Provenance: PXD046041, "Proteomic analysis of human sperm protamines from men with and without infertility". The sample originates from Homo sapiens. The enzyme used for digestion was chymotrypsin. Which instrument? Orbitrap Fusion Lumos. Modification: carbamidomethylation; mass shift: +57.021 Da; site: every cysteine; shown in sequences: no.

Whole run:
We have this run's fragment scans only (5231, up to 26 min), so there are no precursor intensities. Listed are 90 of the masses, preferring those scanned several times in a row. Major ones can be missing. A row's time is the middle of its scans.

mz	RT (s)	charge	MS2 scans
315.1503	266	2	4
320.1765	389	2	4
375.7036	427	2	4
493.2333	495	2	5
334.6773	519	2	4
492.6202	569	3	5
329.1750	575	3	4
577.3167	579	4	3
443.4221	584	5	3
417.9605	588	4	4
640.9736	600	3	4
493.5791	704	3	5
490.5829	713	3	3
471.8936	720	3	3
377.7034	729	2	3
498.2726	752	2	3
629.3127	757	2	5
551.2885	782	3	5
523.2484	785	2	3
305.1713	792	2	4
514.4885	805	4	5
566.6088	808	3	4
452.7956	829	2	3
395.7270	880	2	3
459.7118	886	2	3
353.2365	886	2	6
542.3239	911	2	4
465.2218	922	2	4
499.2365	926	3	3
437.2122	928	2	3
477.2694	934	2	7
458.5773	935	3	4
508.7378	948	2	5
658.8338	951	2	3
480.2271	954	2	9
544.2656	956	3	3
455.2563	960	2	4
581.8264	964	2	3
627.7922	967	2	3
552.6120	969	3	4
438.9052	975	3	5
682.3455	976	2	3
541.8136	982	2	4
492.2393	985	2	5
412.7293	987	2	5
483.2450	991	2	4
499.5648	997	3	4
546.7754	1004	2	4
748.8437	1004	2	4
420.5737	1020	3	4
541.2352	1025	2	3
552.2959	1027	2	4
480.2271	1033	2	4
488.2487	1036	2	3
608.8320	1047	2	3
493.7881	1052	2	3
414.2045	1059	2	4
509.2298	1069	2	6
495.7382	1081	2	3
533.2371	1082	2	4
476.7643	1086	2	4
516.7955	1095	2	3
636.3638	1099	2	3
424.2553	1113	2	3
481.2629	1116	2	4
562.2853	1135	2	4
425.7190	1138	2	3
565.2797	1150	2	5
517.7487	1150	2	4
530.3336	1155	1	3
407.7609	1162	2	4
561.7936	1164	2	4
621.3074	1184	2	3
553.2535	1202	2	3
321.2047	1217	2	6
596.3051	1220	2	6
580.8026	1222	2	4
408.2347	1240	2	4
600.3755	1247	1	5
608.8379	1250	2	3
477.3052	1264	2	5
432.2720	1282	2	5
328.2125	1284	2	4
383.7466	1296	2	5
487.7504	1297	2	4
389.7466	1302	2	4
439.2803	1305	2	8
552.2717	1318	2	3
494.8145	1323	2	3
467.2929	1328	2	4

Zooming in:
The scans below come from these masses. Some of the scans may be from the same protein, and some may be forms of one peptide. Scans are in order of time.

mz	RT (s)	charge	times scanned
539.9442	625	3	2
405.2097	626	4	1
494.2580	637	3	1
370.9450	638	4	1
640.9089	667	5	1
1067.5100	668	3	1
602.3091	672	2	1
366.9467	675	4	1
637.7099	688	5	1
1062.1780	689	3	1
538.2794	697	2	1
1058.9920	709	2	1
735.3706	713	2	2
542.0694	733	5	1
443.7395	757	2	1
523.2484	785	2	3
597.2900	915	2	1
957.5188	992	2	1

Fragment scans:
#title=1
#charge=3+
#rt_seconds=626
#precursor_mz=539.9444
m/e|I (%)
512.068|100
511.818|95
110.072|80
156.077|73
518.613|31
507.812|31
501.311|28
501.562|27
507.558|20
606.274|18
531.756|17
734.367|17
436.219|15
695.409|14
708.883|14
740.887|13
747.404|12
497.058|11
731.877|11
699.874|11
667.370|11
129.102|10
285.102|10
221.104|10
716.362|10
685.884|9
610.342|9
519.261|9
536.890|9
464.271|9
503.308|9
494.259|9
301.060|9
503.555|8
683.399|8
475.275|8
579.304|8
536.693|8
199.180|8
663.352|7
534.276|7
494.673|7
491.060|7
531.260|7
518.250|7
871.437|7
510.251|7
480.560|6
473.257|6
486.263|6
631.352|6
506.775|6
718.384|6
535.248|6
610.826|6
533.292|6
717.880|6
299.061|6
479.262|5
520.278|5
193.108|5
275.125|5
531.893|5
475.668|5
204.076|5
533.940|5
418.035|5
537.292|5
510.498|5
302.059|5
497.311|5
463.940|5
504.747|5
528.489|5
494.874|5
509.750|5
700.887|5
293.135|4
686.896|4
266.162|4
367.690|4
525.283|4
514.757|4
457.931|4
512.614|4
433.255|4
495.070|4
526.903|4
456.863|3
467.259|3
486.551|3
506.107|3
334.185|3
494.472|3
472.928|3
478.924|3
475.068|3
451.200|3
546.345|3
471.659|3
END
Hits:
- HM[+15.9949]IVIHHKGGQAHH (good, 95%)
Protein: Semenogelin-2 (SEMG2, Q02383)
Annotated peaks:
110.072: immonium H
156.077: y1
221.104: b2-64
275.125: y5^2
285.102: b2
293.135: y2
334.185: b3-64
367.690: y7^2
433.255: b4-64
436.219: y8^2
494.259: y13^3
504.747: y9^2
506.775: b8^2
518.613: parent-64^3
533.940: parent-18^3
534.276: parent-17^3
546.345: b5-64
606.274: y6
610.342: b5
610.826: y11^2
663.352: b12^2
667.370: y12^2
683.399: b6-64
708.883: y13-64^2
731.877: b13^2
734.367: y7
740.887: y13^2
747.404: b6
871.437: y8

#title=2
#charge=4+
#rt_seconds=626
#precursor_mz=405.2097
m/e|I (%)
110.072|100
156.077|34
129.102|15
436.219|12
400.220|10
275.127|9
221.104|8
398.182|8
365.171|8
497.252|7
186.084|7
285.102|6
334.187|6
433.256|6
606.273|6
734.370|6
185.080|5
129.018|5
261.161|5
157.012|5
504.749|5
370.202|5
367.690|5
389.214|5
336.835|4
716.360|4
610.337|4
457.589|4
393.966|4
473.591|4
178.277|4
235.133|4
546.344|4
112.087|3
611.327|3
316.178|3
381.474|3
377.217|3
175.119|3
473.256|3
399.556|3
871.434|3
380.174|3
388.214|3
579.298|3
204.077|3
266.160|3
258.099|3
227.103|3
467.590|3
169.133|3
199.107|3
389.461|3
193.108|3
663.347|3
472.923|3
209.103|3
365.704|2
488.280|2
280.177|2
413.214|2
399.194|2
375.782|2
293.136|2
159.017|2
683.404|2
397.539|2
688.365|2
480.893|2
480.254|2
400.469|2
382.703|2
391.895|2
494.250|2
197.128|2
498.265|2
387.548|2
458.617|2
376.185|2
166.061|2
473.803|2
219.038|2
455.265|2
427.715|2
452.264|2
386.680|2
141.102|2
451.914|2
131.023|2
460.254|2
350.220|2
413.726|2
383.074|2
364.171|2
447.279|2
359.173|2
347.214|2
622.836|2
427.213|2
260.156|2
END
Same neutral mass as scan 1, in a different charge state and at about the same time. Recurring here: scan 1's y5^2, y6, y7, y7^2, y8, y8^2, y9^2 and y13^3.
Hits:
- HM[+15.9949]IVIHHKGGQAHH (fair, 80%)
- H[+15.9949]MIVIHHKGGQAHH (speculative, 15%)
Protein: Semenogelin-2 (SEMG2, Q02383)
Annotated peaks for the leading candidate:
110.072: immonium H
156.077: y1
209.103: int(AH)
221.104: b2-64
266.160: int(HK)
275.127: y5^2
285.102: b2
293.136: y2
334.187: y12^4
336.835: y9^3
350.220: int(VIH)
359.173: y7-17^2
364.171: y3
367.690: y7^2
380.174: b3-18
389.214: parent-64^4
389.461: parent-64^4 13C
398.182: b3
433.256: b4-64
436.219: y8^2
494.250: y13^3
497.252: b4
498.265: b8-17^2
504.749: y9^2
546.344: b5-64
606.273: y6
610.337: b5
663.347: b12^2
683.404: b6-64
734.370: y7
871.434: y8

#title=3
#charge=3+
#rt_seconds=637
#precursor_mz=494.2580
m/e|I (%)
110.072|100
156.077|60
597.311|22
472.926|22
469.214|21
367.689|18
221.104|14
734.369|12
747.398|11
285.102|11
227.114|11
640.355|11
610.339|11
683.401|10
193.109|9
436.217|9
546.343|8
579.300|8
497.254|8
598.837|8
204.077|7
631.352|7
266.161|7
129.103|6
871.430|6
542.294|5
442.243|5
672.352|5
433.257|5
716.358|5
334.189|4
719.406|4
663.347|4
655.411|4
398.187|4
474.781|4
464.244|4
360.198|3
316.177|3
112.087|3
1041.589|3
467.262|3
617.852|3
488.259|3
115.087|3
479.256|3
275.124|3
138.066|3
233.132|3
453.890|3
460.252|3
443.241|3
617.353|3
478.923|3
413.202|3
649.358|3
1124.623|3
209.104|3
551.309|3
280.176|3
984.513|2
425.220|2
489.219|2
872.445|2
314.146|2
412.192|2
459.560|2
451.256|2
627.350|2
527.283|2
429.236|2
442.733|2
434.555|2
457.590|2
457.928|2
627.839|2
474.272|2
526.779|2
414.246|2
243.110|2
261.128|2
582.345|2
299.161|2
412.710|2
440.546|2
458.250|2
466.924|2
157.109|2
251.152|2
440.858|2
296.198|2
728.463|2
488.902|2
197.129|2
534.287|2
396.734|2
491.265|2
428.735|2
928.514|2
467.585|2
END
Compared with scan 1, the neutral mass is about 137.06 Da lighter. Shared peaks include scan 1's b2, b5, b6, b12^2 and y1. Moved by the same mass, divided by the ion's charge: scan 1's y6 to 469.214 (y5 here), y7 to 597.311 (y6 here), y7^2 to 299.161 (y6^2 here), y8 to 734.369 (y7 here), y8^2 to 367.689 (y7^2 here).
Hits:
- HM[+15.9949]IVIHHKGGQAH (good, 95%)
Protein: Semenogelin-2 (SEMG2, Q02383)
Annotated peaks:
110.072: immonium H
138.066: y1-18
156.077: y1
209.104: y2-18
221.104: b2-64
227.114: y2
233.132: int(M[+15.9949]I-28)
243.110: int(GGQ)
251.152: int(IH)
261.128: int(M[+15.9949]I)
266.161: int(HK)
275.124: int(HH)
285.102: b2
299.161: y6^2
314.146: int(GGQA)
334.189: b3-64
360.198: int(M[+15.9949]IV)
367.689: y7^2
398.187: b3
412.192: y4
433.257: b4-64
436.217: y8^2
442.733: b7^2
469.214: y5
472.926: parent-64^3
488.259: parent-18^3
497.254: b4
526.779: b9-17^2
527.283: b9-17^2 13C
542.294: y10^2
546.343: b5-64
582.345: a5
597.311: y6
598.837: y11^2
610.339: b5
640.355: y12-64^2
663.347: b12^2
672.352: y12^2
683.401: b6-64
719.406: a6
734.369: y7
747.398: b6
871.430: y8
984.513: y9

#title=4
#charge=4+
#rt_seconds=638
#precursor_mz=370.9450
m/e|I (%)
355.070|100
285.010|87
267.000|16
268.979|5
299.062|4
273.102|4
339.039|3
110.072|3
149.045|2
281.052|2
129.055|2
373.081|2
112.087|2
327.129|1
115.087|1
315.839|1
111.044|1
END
Hits: none found

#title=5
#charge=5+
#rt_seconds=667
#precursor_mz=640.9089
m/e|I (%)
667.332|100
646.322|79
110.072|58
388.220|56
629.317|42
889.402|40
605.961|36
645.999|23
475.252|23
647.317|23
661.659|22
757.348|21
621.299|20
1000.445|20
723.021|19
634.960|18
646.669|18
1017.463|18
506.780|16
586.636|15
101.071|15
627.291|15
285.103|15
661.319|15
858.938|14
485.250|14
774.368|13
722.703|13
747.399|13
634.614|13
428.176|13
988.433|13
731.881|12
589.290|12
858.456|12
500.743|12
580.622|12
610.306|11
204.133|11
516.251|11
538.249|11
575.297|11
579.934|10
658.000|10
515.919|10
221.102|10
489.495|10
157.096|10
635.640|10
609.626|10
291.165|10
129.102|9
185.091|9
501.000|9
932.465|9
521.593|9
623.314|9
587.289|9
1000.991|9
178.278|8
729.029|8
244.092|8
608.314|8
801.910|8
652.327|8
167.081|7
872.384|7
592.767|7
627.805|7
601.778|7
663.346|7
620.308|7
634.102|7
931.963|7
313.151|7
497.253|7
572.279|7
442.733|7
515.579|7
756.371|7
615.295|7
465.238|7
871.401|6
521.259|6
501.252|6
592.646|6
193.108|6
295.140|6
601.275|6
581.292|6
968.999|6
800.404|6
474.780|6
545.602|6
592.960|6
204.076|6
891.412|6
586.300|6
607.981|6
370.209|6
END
Against scan 1, the neutral mass is about 1582.70 Da heavier. Shared peaks include scan 1's b2, b6, b8^2, b12^2 and b13^2.
Hits:
- HM[+15.9949]IVIHHKGGQAHHGTQNPSQDQGNSPSGK (good, 85%)
- H[+15.9949]MIVIHHKGGQAHHGTQNPSQDQGNSPSGK (speculative, 15%)
Protein: Semenogelin-2 (SEMG2, Q02383)
Annotated peaks for the leading candidate:
101.071: immonium Q
110.072: immonium H
129.102: y1-18
157.096: int(PS-28)
167.081: int(PS-18)
185.091: int(PS)
204.133: y2
221.102: b2-64
244.092: int(QD)
285.103: b2
291.165: y3
295.140: int(PSQ-18)
313.151: int(PSQ)
370.209: y4-18
388.220: y4
428.176: int(PSQD)
442.733: b7^2
475.252: y5
497.253: b4
506.780: b8^2
572.279: y6-17
586.636: b16^3
589.290: y6
592.767: y12-17^2
601.275: y12^2
601.778: y12^2 13C
629.317: b17^3
646.322: y7
663.346: b12^2
667.332: b18^3
731.881: b13^2
747.399: b6
756.371: y8-18
757.348: y8-17
774.368: y8
800.404: b14^2
871.401: b24^3
872.384: y9-17
889.402: y9
1000.445: y10-17
1017.463: y10

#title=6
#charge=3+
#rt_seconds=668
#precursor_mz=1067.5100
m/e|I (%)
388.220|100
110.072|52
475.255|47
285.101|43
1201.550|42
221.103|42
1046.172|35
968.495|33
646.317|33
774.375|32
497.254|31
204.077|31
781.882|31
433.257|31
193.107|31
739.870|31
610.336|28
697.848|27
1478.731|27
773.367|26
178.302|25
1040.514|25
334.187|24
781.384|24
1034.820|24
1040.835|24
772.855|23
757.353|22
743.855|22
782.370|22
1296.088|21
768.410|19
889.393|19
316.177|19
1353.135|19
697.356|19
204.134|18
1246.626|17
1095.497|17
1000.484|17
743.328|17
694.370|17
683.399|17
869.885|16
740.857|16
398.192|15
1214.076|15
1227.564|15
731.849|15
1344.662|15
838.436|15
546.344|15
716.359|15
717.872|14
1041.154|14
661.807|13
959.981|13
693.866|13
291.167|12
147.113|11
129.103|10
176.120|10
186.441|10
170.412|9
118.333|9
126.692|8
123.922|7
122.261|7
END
The same neutral mass as scan 5, at another charge and at about the same time. Shared peaks include that scan's b4, y2, y3, y4, y5, y7, y8 and y9.
Hits:
- HM[+15.9949]IVIHHKGGQAHHGTQNPSQDQGNSPSGK (good, 85%)
- H[+15.9949]MIVIHHKGGQAHHGTQNPSQDQGNSPSGK (speculative, 15%)
Protein: Semenogelin-2 (SEMG2, Q02383)
Annotated peaks for the leading candidate:
110.072: immonium H
129.103: y1-18
147.113: y1
204.134: y2
221.103: b2-64
285.101: b2
291.167: y3
334.187: b3-64
388.220: y4
398.192: b3
433.257: b4-64
475.255: y5
497.254: b4
546.344: b5-64
610.336: b5
646.317: y7
683.399: b6-64
757.353: y8-17
772.855: y15^2
774.375: y8
869.885: y17^2
889.393: y9
1000.484: b18^2
1040.514: b19-17^2
1046.172: parent-64^3
1201.550: y12
1214.076: b22^2
1227.564: y24^2
1296.088: y25^2

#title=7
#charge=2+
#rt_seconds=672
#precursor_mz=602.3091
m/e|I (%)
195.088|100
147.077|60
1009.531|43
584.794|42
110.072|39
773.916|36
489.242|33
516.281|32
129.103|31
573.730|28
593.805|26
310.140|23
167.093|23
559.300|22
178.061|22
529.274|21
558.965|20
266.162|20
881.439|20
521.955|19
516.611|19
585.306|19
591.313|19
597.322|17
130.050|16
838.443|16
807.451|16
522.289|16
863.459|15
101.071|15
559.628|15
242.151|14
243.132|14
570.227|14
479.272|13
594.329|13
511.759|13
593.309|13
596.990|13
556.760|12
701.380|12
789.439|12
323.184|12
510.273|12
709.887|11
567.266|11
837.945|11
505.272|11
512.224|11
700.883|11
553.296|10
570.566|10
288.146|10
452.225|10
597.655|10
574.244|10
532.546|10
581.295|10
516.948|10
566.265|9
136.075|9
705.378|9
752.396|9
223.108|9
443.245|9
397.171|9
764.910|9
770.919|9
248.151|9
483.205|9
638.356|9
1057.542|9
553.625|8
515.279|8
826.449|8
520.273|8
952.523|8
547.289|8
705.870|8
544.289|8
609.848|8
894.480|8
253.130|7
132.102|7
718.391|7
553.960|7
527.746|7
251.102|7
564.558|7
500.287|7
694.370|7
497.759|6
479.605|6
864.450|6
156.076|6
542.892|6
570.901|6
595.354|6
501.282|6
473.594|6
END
Hits:
- GHKENKISYQ (firm, 99%)
Protein: Semenogelin-2 (SEMG2, Q02383)
Annotated peaks:
101.071: immonium Q
110.072: immonium H
130.050: y1-17
136.075: immonium Y
147.077: y1
167.093: a2
195.088: b2
310.140: y2
323.184: b3
397.171: y3
452.225: b4
500.287: int(KENK)
505.272: y8^2
520.273: b9-18^2
529.274: b9^2
566.265: b5
593.309: parent-18^2
593.805: parent-17^2
638.356: y5
694.370: b6
752.396: y6
789.439: b7-18
807.451: b7
881.439: y7
894.480: b8
1009.531: y8
1057.542: b9

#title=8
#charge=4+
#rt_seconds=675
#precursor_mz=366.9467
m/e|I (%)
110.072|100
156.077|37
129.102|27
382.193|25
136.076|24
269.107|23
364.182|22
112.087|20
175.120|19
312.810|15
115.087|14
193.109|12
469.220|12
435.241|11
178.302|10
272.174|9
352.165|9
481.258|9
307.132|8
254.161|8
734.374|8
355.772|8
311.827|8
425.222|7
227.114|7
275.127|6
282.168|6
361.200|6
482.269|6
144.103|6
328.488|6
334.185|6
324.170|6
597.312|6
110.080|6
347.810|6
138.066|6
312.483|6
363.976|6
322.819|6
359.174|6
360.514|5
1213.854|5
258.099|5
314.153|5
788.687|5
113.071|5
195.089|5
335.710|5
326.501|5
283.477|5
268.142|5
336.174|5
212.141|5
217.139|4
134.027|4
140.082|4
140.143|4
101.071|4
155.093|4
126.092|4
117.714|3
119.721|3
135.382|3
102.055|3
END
Compared with scan 3, the neutral mass is about 15.99 Da lighter. Recurring here: that scan's y1, y2, y5, y6 and y7. Moved by the same mass: scan 3's b2 to 269.107, b3 to 382.193, b4 to 481.258.
Hits:
- HMIVIHHKGGQAH (firm, 99%)
Protein: Semenogelin-2 (SEMG2, Q02383)
Annotated peaks:
101.071: immonium Q
110.072: immonium H
138.066: y1-18
156.077: y1
227.114: y2
269.107: b2
359.174: y7-17^2
364.182: b3-18
382.193: b3
469.220: y5
481.258: b4
597.312: y6
734.374: y7

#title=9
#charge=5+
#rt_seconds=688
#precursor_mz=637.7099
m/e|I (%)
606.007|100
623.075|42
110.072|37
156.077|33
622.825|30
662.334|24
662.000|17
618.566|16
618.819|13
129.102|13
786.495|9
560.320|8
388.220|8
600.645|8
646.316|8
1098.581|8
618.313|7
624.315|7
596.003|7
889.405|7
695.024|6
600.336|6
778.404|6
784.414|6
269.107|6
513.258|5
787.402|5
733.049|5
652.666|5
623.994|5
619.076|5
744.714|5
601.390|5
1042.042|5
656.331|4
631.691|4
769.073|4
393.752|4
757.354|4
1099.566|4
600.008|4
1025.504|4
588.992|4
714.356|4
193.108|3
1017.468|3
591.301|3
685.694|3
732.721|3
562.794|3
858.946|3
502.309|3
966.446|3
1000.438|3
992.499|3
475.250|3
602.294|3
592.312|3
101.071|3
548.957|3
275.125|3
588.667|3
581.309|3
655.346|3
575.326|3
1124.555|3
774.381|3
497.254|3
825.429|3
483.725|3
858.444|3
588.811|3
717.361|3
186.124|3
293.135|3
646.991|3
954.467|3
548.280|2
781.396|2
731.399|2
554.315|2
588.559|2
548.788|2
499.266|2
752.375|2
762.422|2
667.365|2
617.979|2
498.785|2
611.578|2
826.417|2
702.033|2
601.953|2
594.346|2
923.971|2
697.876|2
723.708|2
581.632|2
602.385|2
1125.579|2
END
Against scan 5, the neutral mass is about 16.00 Da lighter. Recurring here: that scan's y4, y5, y7, y8, y9 and y10. Shifted by that mass, divided by the ion's charge: that scan's b2 to 269.107, b6 to 731.399, b8^2 to 498.785, b12^2 to 655.346, b16^3 to 581.309.
Hits:
- HMIVIHHKGGQAHHGTQNPSQDQGNSPSGK (good, 90%)
Protein: Semenogelin-2 (SEMG2, Q02383)
Annotated peaks:
101.071: immonium Q
110.072: immonium H
129.102: y1-18
186.124: y2-18
269.107: b2
388.220: y4
475.250: y5
498.785: b8^2
581.309: b16^3
594.346: b5
623.994: b17^3
646.316: y7
655.346: b12^2
662.000: b18^3
662.334: b18^3 13C
731.399: b6
757.354: y8-17
774.381: y8
889.405: y9
992.499: b18^2
1000.438: y10-17
1017.468: y10

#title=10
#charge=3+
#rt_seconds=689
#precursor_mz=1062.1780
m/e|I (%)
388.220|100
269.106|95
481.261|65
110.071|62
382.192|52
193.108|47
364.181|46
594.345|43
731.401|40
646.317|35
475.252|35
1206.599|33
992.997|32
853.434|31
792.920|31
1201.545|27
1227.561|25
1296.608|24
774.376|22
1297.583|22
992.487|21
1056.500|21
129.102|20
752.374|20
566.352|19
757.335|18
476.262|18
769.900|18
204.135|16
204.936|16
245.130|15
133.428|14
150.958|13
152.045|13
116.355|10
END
The same neutral mass as scan 9, in a different charge state and at about the same time. Shared peaks include that scan's b2, b5, b6, b18^2, y4, y5, y7 and y8.
Hits:
- HMIVIHHKGGQAHHGTQNPSQDQGNSPSGK (good, 90%)
Protein: Semenogelin-2 (SEMG2, Q02383)
Annotated peaks:
110.071: immonium H
129.102: y1-18
204.135: y2
269.106: b2
364.181: b3-18
382.192: b3
388.220: y4
475.252: y5
481.261: b4
566.352: a5
594.345: b5
646.317: y7
731.401: b6
774.376: y8
992.487: b18^2
992.997: b18^2 13C
1056.500: parent-17^3
1201.545: y12
1227.561: y24^2
1297.583: y13-18

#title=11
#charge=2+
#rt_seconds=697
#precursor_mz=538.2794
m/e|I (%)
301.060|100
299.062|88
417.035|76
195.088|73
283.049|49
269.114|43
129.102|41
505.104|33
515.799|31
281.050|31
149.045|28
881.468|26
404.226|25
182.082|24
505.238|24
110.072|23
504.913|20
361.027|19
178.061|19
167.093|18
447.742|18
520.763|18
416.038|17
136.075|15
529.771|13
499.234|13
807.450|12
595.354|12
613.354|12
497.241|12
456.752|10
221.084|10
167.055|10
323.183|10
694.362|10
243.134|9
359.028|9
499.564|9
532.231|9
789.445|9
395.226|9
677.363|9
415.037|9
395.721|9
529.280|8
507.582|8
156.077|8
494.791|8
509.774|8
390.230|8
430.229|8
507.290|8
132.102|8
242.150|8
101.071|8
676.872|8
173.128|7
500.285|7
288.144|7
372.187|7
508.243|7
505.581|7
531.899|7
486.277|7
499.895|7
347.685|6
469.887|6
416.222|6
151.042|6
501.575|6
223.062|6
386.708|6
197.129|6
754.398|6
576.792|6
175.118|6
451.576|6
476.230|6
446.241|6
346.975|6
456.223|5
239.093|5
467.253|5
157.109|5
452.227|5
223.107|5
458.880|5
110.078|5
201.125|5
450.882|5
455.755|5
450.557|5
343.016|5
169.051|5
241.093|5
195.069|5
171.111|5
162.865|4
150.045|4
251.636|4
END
Compared with scan 7, the neutral mass is about 128.06 Da lighter. Recurring here: scan 7's b2, b3, b4, b6 and b7. Moved by the same mass: scan 7's y2 to 182.082 (y1 here), y3 to 269.114 (y2 here), y8 to 881.468 (y7 here).
Hits:
- GHKENKISY (firm, 99%)
Protein: Semenogelin-2 (SEMG2, Q02383)
Annotated peaks:
110.072: immonium H
136.075: immonium Y
167.093: a2
182.082: y1
195.088: b2
269.114: y2
323.183: b3
347.685: b6^2
372.187: int(KEN)
395.226: b7-18^2
395.721: b7-17^2
404.226: b7^2
447.742: b8^2
452.227: b4
500.285: int(KENK)
509.774: y8^2
529.280: parent-18^2
529.771: parent-17^2
694.362: b6
789.445: b7-18
807.450: b7
881.468: y7

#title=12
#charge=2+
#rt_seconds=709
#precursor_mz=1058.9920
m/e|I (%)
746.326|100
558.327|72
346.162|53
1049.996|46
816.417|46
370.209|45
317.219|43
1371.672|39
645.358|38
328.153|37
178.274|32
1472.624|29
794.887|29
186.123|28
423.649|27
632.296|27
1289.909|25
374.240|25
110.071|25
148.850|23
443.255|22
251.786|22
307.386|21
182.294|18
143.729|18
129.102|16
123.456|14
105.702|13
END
Hits:
- AHHGTQNPSQDQGNSPSGKGL (good, 90%)
Protein: Semenogelin-2 (SEMG2, Q02383)
Annotated peaks:
110.071: immonium H
186.123: int(GK)
317.219: y3
328.153: b3-18
346.162: b3
370.209: int(PSGK)
374.240: y4
443.255: y5-18
558.327: y6
632.296: b6
645.358: y7
746.326: b7
816.417: y9
1049.996: parent-18^2
1371.672: y14
1472.624: b14

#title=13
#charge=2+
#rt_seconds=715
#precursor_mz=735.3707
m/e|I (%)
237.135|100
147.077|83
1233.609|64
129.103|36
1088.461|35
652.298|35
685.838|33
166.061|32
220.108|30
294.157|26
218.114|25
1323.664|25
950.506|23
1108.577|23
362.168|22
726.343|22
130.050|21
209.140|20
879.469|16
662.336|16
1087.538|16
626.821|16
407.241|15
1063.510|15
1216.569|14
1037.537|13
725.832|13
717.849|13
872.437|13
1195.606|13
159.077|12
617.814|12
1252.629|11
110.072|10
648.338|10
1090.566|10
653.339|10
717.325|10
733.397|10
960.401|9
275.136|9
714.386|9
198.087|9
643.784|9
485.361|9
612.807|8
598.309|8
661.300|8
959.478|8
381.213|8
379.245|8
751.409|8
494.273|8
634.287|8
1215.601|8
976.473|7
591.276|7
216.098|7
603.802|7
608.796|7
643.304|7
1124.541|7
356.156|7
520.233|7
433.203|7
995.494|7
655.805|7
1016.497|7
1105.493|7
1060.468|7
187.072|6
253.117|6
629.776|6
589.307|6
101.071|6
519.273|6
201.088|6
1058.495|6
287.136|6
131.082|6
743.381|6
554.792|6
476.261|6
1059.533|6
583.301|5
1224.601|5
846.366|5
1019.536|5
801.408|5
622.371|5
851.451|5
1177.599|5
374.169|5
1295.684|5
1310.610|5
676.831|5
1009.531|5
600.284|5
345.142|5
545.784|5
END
Hits:
- VHGLSKEQASASGAQ (firm, 99%)
Protein: Semenogelin-2 (SEMG2, Q02383)
Annotated peaks:
101.071: immonium Q
110.072: immonium H
130.050: y1-17
131.082: int(AS-28)
147.077: y1
159.077: int(AS)
198.087: int(ASG-18)
201.088: y2-17
209.140: a2
216.098: int(ASG)
218.114: y2
237.135: b2
275.136: y3
287.136: int(QAS)
294.157: b3
345.142: y4-17
362.168: y4
379.245: a4
407.241: b4
433.203: y5
476.261: b5-18
494.273: b5
519.273: b10^2
520.233: y6
545.784: b11-18^2
554.792: b11^2
589.307: b12-18^2
591.276: y7
598.309: b12^2
608.796: y13-17^2
617.814: b13-18^2
622.371: b6
626.821: b13^2
662.336: b14^2
676.831: y14-18^2
685.838: y14^2
733.397: b7-18
751.409: b7
879.469: b8
950.506: b9
976.473: y10
1019.536: b10-18
1037.537: b10
1063.510: y11
1090.566: b11-18
1108.577: b11
1177.599: b12-18
1195.606: b12
1215.601: y13-18
1233.609: y13
1252.629: b13
1323.664: b14

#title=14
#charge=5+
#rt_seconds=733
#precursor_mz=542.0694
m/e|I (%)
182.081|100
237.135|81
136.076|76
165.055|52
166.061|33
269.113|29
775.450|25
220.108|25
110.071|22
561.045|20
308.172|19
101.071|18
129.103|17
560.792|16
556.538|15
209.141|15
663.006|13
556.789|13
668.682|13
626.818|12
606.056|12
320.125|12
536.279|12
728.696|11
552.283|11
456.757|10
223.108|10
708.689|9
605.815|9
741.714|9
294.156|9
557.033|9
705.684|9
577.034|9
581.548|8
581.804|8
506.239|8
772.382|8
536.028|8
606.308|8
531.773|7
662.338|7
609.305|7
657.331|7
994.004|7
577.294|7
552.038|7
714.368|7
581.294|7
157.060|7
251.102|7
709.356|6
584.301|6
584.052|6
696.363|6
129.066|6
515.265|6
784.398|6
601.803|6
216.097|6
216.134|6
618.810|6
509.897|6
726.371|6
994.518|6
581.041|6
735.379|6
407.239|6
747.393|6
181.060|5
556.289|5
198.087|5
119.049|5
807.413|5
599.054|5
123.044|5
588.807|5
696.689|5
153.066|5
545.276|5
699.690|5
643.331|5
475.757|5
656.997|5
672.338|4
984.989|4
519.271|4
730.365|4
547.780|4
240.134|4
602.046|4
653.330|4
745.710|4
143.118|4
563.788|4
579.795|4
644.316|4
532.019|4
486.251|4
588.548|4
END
Relative to scan 13, the neutral mass is about 1236.58 Da heavier. The peaks in common include scan 13's b2, b3, b4, b10^2, b13^2 and b14^2.
Hits:
- VHGLSKEQASASGAQKGRTQGGSQSSY (good, 90%)
Protein: Semenogelin-2 (SEMG2, Q02383)
Annotated peaks:
101.071: immonium Q
110.071: immonium H
136.076: immonium Y
182.081: y1
198.087: int(ASG-18)
209.141: a2
216.097: int(ASG)
237.135: b2
251.102: y2-18
269.113: y2
294.156: b3
308.172: int(HGL)
407.239: b4
475.757: b9^2
519.271: b10^2
626.818: b13^2
653.330: b14-18^2
662.338: b14^2
726.371: b15^2
741.714: b23^3
784.398: b24^3

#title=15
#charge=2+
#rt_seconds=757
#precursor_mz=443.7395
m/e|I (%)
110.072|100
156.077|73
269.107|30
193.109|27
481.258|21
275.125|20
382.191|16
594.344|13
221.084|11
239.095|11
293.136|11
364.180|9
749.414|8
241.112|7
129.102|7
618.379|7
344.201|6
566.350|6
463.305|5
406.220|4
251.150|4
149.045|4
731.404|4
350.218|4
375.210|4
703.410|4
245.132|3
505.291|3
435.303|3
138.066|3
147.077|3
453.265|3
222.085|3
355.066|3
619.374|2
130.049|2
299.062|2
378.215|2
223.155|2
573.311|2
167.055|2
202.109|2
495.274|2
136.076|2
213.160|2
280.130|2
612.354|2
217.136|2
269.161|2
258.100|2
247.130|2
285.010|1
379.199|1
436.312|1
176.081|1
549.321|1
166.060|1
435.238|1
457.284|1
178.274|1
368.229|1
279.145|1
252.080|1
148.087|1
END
Compared with scan 8, this peptide measures about 578.29 Da lighter. Recurring here: scan 8's b2, b3, b4 and y1.
Hits:
- HMIVIHH (firm, 99%)
Protein: Semenogelin-2 (SEMG2, Q02383)
Annotated peaks:
110.072: immonium H
138.066: y1-18
156.077: y1
213.160: int(IV)
217.136: int(MI-28)
223.155: int(IH-28)
241.112: a2
245.132: int(MI)
251.150: int(IH)
269.107: b2
275.125: y2-18
293.136: y2
344.201: int(MIV)
350.218: int(VIH)
364.180: b3-18
375.210: y6^2
382.191: b3
406.220: y3
453.265: a4
457.284: int(MIVI)
463.305: int(IVIH)
481.258: b4
505.291: y4
566.350: a5
594.344: b5
618.379: y5
703.410: a6
731.404: b6
749.414: y6

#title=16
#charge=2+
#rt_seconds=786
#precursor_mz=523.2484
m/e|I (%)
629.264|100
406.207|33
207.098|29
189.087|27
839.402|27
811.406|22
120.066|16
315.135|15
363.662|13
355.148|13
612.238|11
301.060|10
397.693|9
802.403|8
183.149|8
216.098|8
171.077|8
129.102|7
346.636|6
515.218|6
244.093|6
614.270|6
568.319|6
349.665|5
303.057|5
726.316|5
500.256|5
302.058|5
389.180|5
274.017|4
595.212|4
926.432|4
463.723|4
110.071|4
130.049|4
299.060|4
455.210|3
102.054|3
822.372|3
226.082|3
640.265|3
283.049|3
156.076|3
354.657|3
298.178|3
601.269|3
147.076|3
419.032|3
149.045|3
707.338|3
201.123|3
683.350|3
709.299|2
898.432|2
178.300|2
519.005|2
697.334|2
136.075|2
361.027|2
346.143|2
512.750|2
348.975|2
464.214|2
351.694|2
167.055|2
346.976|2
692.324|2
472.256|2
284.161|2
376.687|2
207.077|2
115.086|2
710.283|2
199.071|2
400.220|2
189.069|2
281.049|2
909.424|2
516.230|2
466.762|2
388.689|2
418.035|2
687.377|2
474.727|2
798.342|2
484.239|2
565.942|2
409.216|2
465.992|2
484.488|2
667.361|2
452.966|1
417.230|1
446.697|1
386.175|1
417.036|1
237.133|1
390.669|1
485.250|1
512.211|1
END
Hits:
- NEDRNPIST (firm, 98%)
Protein: Semenogelin-2 (SEMG2, Q02383)
Annotated peaks:
102.054: y1-18
120.066: y1
189.087: y2-18
201.123: int(IS)
207.098: y2
216.098: a2
226.082: b2-18
244.093: b2
298.178: int(PIS)
315.135: b5^2
354.657: b6-18^2
355.148: b6-17^2
363.662: b6^2
386.175: int(DRN)
417.230: y4
455.210: b8-17^2
463.723: b8^2
515.218: b4
601.269: a5
612.238: b5-17
629.264: b5
687.377: y6
726.316: b6
802.403: y7
811.406: a7
822.372: b7-17
839.402: b7
898.432: a8
926.432: b8

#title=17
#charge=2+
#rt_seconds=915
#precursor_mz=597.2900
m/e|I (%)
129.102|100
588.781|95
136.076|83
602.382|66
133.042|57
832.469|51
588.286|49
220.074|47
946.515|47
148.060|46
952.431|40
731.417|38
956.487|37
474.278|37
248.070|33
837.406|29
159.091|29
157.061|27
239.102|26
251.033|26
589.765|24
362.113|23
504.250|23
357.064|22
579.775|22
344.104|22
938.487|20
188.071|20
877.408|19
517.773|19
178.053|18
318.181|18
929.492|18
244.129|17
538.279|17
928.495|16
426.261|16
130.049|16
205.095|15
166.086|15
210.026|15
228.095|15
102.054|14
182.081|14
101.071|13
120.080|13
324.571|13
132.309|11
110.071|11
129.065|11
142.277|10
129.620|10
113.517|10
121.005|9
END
Hits:
- CSNTEKRLW (firm, 99%)
Protein: Semenogelin-2 (SEMG2, Q02383)
Annotated peaks:
102.054: immonium E
133.042: a1
159.091: immonium W
205.095: y1
220.074: a2
248.070: b2
318.181: y2
344.104: b3-18
362.113: b3
474.278: y3
588.286: parent-18^2
588.781: parent-17^2
602.382: y4
731.417: y5
832.469: y6
928.495: y7-18
929.492: y7-17
946.515: y7

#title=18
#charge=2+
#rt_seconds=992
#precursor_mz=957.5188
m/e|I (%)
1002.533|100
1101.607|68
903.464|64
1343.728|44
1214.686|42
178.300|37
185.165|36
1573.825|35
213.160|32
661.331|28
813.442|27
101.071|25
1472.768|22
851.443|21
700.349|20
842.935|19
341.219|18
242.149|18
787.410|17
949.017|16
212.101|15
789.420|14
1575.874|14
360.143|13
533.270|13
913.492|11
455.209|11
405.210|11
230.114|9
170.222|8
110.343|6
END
Hits:
- VLQTEELVVNKQQRET (firm, 99%)
Protein: Semenogelin-2 (SEMG2, Q02383)
Annotated peaks:
101.071: immonium Q
185.165: a2
212.101: int(QT-18)
213.160: b2
230.114: int(QT)
242.149: int(LQ)
341.219: b3
360.143: int(TEE)
405.210: y3
533.270: y4
661.331: y5
700.349: b6
787.410: y13^2
789.420: y6
813.442: b7
842.935: y14-17^2
851.443: y14^2
903.464: y7
949.017: parent-17^2
1002.533: y8
1101.607: y9
1214.686: y10
1343.728: y11
1472.768: y12
1573.825: y13

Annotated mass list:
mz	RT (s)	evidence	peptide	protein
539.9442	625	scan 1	HM[+15.9949]IVIHHKGGQAHH	SEMG2
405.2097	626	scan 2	HM[+15.9949]IVIHHKGGQAHH (site uncertain)	SEMG2
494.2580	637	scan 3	HM[+15.9949]IVIHHKGGQAH	SEMG2
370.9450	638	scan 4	no label	-
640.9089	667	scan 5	HM[+15.9949]IVIHHKGGQAHHGTQNPSQDQGNSPSGK (site uncertain)	SEMG2
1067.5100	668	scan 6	HM[+15.9949]IVIHHKGGQAHHGTQNPSQDQGNSPSGK (site uncertain)	SEMG2
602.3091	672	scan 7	GHKENKISYQ	SEMG2
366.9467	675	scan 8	HMIVIHHKGGQAH	SEMG2
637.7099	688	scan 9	HMIVIHHKGGQAHHGTQNPSQDQGNSPSGK	SEMG2
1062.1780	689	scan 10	HMIVIHHKGGQAHHGTQNPSQDQGNSPSGK	SEMG2
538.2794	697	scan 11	GHKENKISY	SEMG2
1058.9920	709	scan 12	AHHGTQNPSQDQGNSPSGKGL	SEMG2
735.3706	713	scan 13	VHGLSKEQASASGAQ	SEMG2
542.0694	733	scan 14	VHGLSKEQASASGAQKGRTQGGSQSSY	SEMG2
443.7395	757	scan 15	HMIVIHH	SEMG2
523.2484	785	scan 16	NEDRNPIST	SEMG2
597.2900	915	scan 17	CSNTEKRLW	SEMG2
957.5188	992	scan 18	VLQTEELVVNKQQRET	SEMG2

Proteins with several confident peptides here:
- Scans 1, 2, 3, 5, 6, 7, 8, 9, 10, 11, 12, 13, 14, 15, 16, 17 and 18: 12 peptides of Semenogelin-2 (SEMG2, Q02383). These scans cover residues 124-155, 159-210, 340-349 and 574-582 of its 582 residues.